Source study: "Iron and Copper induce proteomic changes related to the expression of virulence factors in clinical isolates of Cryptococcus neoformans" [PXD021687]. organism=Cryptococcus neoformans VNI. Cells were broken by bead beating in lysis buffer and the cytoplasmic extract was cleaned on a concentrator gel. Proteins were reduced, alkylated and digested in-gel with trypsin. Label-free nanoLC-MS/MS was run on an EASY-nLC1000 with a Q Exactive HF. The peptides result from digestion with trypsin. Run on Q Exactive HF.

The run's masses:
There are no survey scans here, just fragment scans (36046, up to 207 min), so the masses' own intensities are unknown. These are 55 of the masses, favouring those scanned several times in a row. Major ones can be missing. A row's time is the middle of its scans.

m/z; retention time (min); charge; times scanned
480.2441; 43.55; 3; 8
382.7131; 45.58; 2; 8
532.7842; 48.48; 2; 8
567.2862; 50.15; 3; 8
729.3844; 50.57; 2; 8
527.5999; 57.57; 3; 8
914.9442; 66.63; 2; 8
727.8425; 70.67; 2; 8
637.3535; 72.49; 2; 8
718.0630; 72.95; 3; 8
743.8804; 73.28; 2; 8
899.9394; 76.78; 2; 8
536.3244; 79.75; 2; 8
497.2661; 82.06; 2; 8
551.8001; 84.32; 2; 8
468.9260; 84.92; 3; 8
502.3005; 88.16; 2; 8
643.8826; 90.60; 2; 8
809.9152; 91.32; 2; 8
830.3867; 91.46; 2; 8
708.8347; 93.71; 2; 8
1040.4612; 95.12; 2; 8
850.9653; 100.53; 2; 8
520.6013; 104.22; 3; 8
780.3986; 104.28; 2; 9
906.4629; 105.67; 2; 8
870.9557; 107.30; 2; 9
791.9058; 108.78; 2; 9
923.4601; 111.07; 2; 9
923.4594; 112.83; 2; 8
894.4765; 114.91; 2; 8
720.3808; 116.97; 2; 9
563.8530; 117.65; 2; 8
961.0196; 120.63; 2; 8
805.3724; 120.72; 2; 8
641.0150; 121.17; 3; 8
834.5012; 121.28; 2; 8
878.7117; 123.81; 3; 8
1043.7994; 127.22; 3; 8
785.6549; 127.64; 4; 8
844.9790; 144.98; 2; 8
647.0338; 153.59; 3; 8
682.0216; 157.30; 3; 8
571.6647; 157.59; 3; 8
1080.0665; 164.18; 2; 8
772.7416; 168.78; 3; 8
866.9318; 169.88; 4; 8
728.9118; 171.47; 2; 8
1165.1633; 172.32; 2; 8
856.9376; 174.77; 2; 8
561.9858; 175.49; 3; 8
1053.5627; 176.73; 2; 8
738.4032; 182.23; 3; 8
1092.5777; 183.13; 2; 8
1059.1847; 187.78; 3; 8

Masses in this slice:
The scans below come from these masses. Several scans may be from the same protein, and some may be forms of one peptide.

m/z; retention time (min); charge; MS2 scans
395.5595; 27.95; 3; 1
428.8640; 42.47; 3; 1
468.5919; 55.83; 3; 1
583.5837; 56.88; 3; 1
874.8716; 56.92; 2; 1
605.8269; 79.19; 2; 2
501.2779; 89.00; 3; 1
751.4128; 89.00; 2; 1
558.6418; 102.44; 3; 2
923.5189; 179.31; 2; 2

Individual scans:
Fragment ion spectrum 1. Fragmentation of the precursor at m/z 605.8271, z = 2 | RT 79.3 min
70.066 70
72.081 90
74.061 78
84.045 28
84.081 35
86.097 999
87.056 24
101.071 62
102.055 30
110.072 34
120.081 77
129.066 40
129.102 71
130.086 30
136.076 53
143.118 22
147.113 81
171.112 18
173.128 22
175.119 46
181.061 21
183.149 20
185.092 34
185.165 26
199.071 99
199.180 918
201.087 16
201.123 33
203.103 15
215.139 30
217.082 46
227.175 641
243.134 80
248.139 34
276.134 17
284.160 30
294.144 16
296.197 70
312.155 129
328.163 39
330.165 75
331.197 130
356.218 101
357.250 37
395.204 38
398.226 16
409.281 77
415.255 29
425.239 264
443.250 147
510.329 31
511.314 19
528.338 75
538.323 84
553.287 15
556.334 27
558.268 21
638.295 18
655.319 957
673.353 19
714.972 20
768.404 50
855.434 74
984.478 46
Peptide: LLESIPYGYR 0.99
Protein: SnoaL-like domain-containing protein (CNAG_06302, J9W0Q8)
Fragment matches: y1 (175.119); y3 (395.204); y4 (558.268); y5 (655.319); y5(2+) (328.163); y6 (768.404); y7 (855.434); y8 (984.478); b2 (227.175); b3 (356.218); b4 (443.250); b5 (556.334); y5-NH3 (638.295); b4-H2O (425.239); b5-H2O (538.323); a2 (199.180); a4 (415.255); a5 (528.338); int(SI-CO) (173.128); int(ES-H2O) (199.071); int(SI) (201.123); int(LE-CO) (215.139); int(ES) (217.082); int(LE) (243.134); int(LES-H2O) (312.155); int(LES) (330.165); immonium P (70.066); immonium E-H2O (84.045); immonium L/I (86.097); immonium E (102.055); immonium Y (136.076)

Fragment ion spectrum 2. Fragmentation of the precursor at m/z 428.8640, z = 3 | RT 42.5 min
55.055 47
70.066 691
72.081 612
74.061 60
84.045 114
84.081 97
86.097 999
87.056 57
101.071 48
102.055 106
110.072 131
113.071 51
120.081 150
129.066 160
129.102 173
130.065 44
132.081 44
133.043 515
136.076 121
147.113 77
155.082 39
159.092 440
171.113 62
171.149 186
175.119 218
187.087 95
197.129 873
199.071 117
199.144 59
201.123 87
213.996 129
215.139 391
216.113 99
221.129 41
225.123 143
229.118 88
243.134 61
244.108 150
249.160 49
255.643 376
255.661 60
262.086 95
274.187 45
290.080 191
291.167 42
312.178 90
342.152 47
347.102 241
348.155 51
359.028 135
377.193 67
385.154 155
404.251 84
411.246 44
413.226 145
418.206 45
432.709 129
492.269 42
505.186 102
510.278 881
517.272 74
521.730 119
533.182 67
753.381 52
Peptide: EIC[Carbamidomethyl]EGWPTHR 0.99
Protein: SnoaL-like domain-containing protein (CNAG_06302, J9W0Q8)
Fragment matches: y1 (175.119); y2 (312.178); y3 (413.226); y4 (510.278); y4(2+) (255.643); y6 (753.381); y6(2+) (377.193); y8(2+) (521.730); y8(3+) (348.155); b2 (243.134); y4-H2O (492.269); y7-H2O(2+) (432.709); b2-H2O (225.123); b3-H2O (385.154); a1 (102.055); a2 (215.139); int(GW-CO) (216.113); int(GW) (244.108); int(C[Carbamidomethyl]E-CO) (262.086); int(C[Carbamidomethyl]E) (290.080); int(C[Carbamidomethyl]EG) (347.102); int(C[Carbamidomethyl]EGW) (533.182); immonium P (70.066); immonium T (74.061); immonium E-H2O (84.045); immonium L/I (86.097); immonium H (110.072); immonium C(cam) (133.043); immonium W (159.092)

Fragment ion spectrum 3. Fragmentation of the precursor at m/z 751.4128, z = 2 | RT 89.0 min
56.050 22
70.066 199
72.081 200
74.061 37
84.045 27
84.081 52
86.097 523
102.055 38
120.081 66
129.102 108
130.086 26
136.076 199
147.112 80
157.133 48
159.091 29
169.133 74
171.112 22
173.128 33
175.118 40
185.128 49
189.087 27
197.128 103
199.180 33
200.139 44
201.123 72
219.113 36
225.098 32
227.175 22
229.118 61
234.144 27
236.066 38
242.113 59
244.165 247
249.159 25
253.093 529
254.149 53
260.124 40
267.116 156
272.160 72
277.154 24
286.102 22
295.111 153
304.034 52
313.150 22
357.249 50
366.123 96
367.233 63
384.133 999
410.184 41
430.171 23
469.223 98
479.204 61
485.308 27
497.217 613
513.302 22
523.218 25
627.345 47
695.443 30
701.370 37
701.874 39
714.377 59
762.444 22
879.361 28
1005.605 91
Peptide: DHMIPVNPLQLPK 0.99
Protein: SnoaL-like domain-containing protein (CNAG_06302, J9W0Q8)
Fragment matches: y1 (147.112); y2 (244.165); y3 (357.249); y4 (485.308); y6 (695.443); y9 (1005.605); b2 (253.093); b3 (384.133); b4 (497.217); y1-H2O (129.102); y1-NH3 (130.086); b3-H2O (366.123); b4-H2O (479.204); a2 (225.098); a4 (469.223); int(PV-CO) (169.133); int(PV) (197.128); immonium P (70.066); immonium V (72.081); immonium Q-NH3 (84.045); immonium K-NH3 (84.081); immonium L/I (86.097)

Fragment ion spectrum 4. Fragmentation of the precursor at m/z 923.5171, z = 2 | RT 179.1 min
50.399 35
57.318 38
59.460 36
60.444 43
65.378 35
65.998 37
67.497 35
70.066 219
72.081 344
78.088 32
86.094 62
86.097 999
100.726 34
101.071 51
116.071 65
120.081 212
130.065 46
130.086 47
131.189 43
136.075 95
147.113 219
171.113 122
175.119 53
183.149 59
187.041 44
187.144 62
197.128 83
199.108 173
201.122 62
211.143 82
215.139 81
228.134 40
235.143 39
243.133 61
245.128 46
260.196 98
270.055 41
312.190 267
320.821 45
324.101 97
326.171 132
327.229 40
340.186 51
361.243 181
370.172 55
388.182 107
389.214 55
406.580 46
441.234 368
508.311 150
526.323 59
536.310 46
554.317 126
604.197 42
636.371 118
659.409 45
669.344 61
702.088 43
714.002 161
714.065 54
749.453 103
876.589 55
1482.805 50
Peptide: TPIELDLDSILQFTIK 0.99
Protein: Inositol-1-monophosphatase (CNAG_01823, T2BNH7)
Fragment matches: y1 (147.113); y2 (260.196); y3 (361.243); y4 (508.311); y5 (636.371); y6 (749.453); b2 (199.108); b3 (312.190); b4 (441.234); b5 (554.317); b6 (669.344); y1-NH3 (130.086); b5-H2O (536.310); a2 (171.113); a5 (526.323); int(PI-CO) (183.149); int(TI-CO) (187.144); int(TI-H2O) (197.128); int(SI) (201.122); int(PI) (211.143); int(TI) (215.139); int(IE) (243.133); int(PIE) (340.186); immonium P (70.066); immonium L/I (86.097); immonium Q (101.071); immonium F (120.081)

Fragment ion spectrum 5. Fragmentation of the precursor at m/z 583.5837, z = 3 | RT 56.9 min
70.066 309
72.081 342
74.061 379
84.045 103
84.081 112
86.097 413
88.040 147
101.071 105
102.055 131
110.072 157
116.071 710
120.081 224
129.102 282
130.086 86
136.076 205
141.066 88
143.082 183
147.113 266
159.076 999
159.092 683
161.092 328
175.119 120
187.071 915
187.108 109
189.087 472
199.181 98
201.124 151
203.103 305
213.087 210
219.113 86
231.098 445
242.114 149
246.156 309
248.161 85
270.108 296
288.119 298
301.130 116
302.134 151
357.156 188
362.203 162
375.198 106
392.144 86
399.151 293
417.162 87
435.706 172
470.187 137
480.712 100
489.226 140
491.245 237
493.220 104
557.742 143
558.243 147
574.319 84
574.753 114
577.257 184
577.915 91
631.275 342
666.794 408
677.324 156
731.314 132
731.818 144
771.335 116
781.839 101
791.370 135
Peptide: DATEAFEDVGHSDEAR 0.99
Protein: Cytochrome b5 (CNAG_05554, J9VZW0)
Fragment matches: y1 (175.119); y2 (246.156); y3 (375.198); y5 (577.257); y7 (771.335); y8(2+) (435.706); y9(2+) (493.220); y10(2+) (557.742); y11(2+) (631.275); y12(2+) (666.794); y13(2+) (731.314); y14(2+) (781.839); b2 (187.071); b3 (288.119); b4 (417.162); b3-H2O (270.108); b4-H2O (399.151); b5-H2O (470.187); a1 (88.040); a2 (159.076); int(TE-CO) (203.103); int(TE-H2O) (213.087); int(AF) (219.113); int(TE) (231.098); int(ATE) (302.134); int(FED) (392.144); immonium V (72.081); immonium T (74.061); immonium E-H2O (84.045); immonium E (102.055); immonium H (110.072); immonium F (120.081); y10(2+) M+1 (558.243); y13(2+) M+1 (731.818)

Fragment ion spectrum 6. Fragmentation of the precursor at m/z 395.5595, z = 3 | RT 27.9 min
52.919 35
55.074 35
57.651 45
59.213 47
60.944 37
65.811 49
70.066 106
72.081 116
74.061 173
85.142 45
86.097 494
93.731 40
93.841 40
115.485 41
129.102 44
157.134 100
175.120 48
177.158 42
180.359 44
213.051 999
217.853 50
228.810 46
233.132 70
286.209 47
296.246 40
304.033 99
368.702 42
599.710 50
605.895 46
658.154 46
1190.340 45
Peptide: unknown

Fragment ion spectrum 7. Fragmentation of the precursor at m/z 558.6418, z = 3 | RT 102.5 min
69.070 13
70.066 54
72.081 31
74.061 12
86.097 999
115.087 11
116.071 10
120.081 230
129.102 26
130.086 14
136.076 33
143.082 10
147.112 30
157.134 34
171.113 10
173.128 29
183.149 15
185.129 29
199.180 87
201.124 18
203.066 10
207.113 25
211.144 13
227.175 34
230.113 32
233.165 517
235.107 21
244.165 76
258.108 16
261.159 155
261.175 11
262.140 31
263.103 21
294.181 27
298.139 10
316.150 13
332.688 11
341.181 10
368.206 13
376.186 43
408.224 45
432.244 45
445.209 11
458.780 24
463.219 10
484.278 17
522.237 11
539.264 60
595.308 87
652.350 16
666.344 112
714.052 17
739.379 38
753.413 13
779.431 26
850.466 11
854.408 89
Peptide: no confident match

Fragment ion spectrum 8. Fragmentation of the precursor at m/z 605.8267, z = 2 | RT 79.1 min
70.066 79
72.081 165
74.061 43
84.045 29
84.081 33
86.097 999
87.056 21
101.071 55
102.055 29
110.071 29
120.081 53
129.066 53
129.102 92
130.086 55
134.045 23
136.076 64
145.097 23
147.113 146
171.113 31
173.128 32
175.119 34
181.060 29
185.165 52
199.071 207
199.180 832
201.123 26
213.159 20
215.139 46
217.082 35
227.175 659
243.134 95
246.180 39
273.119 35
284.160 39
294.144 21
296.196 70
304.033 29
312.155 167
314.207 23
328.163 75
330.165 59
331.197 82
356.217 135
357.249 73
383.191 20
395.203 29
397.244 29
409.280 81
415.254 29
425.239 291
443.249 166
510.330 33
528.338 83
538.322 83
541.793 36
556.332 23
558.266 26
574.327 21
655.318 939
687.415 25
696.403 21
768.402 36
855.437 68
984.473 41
The same precursor as scan 1 and at about the same time. Recurring here: scan 1's y1, y3, y4, y5, y5(2+), y6, y7 and y8.
Peptide: LLESIPYGYR 0.99
Protein: SnoaL-like domain-containing protein (CNAG_06302, J9W0Q8)
Fragment matches: y1 (175.119); y3 (395.203); y4 (558.266); y5 (655.318); y5(2+) (328.163); y6 (768.402); y7 (855.437); y8 (984.473); b2 (227.175); b3 (356.217); b4 (443.249); b5 (556.332); b4-H2O (425.239); b5-H2O (538.322); a2 (199.180); a4 (415.254); a5 (528.338); int(SI-CO) (173.128); int(ES-H2O) (199.071); int(SI) (201.123); int(LE-CO) (215.139); int(ES) (217.082); int(LE) (243.134); int(LES-H2O) (312.155); int(LES) (330.165); immonium P (70.066); immonium E-H2O (84.045); immonium L/I (86.097); immonium E (102.055); immonium Y (136.076)

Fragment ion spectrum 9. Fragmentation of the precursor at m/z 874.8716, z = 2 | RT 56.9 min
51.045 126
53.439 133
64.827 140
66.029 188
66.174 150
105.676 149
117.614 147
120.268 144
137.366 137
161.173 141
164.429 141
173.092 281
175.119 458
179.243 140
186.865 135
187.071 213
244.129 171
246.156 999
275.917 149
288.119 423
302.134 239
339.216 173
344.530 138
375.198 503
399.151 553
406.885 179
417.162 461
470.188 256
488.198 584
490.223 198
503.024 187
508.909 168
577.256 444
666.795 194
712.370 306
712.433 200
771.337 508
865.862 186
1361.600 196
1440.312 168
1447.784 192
Same neutral mass as scan 5, in a different charge state and at about the same time. Shared peaks include that scan's b3, b4, y1, y2, y3, y5, y7 and y12(2+).
Peptide: DATEAFEDVGHSDEAR 0.99
Protein: Cytochrome b5 (CNAG_05554, J9VZW0)
Fragment matches: y1 (175.119); y2 (246.156); y3 (375.198); y4 (490.223); y5 (577.256); y7 (771.337); y12(2+) (666.795); b2 (187.071); b3 (288.119); b4 (417.162); b5 (488.198); b4-H2O (399.151); b5-H2O (470.188); precursor-H2O(2+) (865.862); int(AT) (173.092); int(ATE) (302.134)

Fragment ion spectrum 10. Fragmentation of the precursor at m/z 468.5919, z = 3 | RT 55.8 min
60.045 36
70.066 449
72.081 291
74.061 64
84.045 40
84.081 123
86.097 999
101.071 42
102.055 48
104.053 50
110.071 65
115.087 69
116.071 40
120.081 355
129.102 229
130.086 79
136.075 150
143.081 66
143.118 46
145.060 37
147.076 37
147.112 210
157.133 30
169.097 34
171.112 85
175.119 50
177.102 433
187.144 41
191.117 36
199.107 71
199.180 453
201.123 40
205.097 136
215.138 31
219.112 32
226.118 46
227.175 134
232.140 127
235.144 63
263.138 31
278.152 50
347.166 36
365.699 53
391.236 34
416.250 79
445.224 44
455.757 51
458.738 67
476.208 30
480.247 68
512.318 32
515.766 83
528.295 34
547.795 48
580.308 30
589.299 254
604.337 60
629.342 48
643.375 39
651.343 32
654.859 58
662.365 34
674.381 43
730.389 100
Peptide: unidentified

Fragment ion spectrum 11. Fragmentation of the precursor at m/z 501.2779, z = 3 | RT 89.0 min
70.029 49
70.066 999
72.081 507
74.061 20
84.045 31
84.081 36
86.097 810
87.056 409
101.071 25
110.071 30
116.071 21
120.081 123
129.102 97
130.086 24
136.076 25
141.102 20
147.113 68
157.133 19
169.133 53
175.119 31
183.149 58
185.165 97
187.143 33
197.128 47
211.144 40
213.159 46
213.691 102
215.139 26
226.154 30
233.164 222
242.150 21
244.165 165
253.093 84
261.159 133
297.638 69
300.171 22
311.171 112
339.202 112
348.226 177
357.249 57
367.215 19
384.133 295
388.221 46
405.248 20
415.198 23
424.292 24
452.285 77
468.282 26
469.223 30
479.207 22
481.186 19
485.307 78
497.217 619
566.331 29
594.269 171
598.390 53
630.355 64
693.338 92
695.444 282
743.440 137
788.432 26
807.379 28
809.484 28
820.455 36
Same neutral mass as scan 3, at another charge and at about the same time. Shared peaks include scan 3's b2, b3, b4, y1, y2, y3, y4 and y6.
Peptide: DHMIPVNPLQLPK 0.99
Protein: SnoaL-like domain-containing protein (CNAG_06302, J9W0Q8)
Fragment matches: y1 (147.113); y1(2+) (74.061); y2 (244.165); y3 (357.249); y4 (485.307); y5 (598.390); y6 (695.444); y6(2+) (348.226); y7 (809.484); y7(2+) (405.248); b2 (253.093); b3 (384.133); b4 (497.217); b5 (594.269); b5(2+) (297.638); b6 (693.338); b7 (807.379); y1-H2O (129.102); y1-NH3 (130.086); y2-H2O (226.154); y4-NH3 (468.282); b4-H2O (479.207); a4 (469.223); int(PV-CO) (169.133); int(IP-CO) (183.149); int(PV) (197.128); int(IP) (211.144); int(LQ) (242.150); int(PVN) (311.171); int(PLQ) (339.202); int(PLQL) (452.285); immonium P (70.066); immonium V (72.081); immonium Q-NH3 (84.045); immonium K-NH3 (84.081); immonium L/I (86.097); immonium N (87.056); immonium Q (101.071); immonium H (110.071)

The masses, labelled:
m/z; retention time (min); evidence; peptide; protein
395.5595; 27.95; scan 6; not assigned; -
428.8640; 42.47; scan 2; EIC[Carbamidomethyl]EGWPTHR; SnoaL-like domain-containing protein (J9W0Q8)
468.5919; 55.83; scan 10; not assigned; -
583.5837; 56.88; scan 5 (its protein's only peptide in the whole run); DATEAFEDVGHSDEAR; Cytochrome b5 (J9VZW0) (rests on one peptide)
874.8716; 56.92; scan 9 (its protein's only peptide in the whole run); DATEAFEDVGHSDEAR; Cytochrome b5 (J9VZW0) (rests on one peptide)
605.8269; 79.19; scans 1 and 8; LLESIPYGYR; SnoaL-like domain-containing protein (J9W0Q8)
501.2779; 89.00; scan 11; DHMIPVNPLQLPK; SnoaL-like domain-containing protein (J9W0Q8)
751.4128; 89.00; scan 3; DHMIPVNPLQLPK; SnoaL-like domain-containing protein (J9W0Q8)
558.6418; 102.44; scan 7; not assigned; -
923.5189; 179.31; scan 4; TPIELDLDSILQFTIK; Inositol-1-monophosphatase (T2BNH7)

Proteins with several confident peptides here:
- Scans 1, 2, 3, 8 and 11: 3 peptides of SnoaL-like domain-containing protein (CNAG_06302, J9W0Q8). These scans cover residues 33-42, 160-172 and 177-186 of its 239 residues.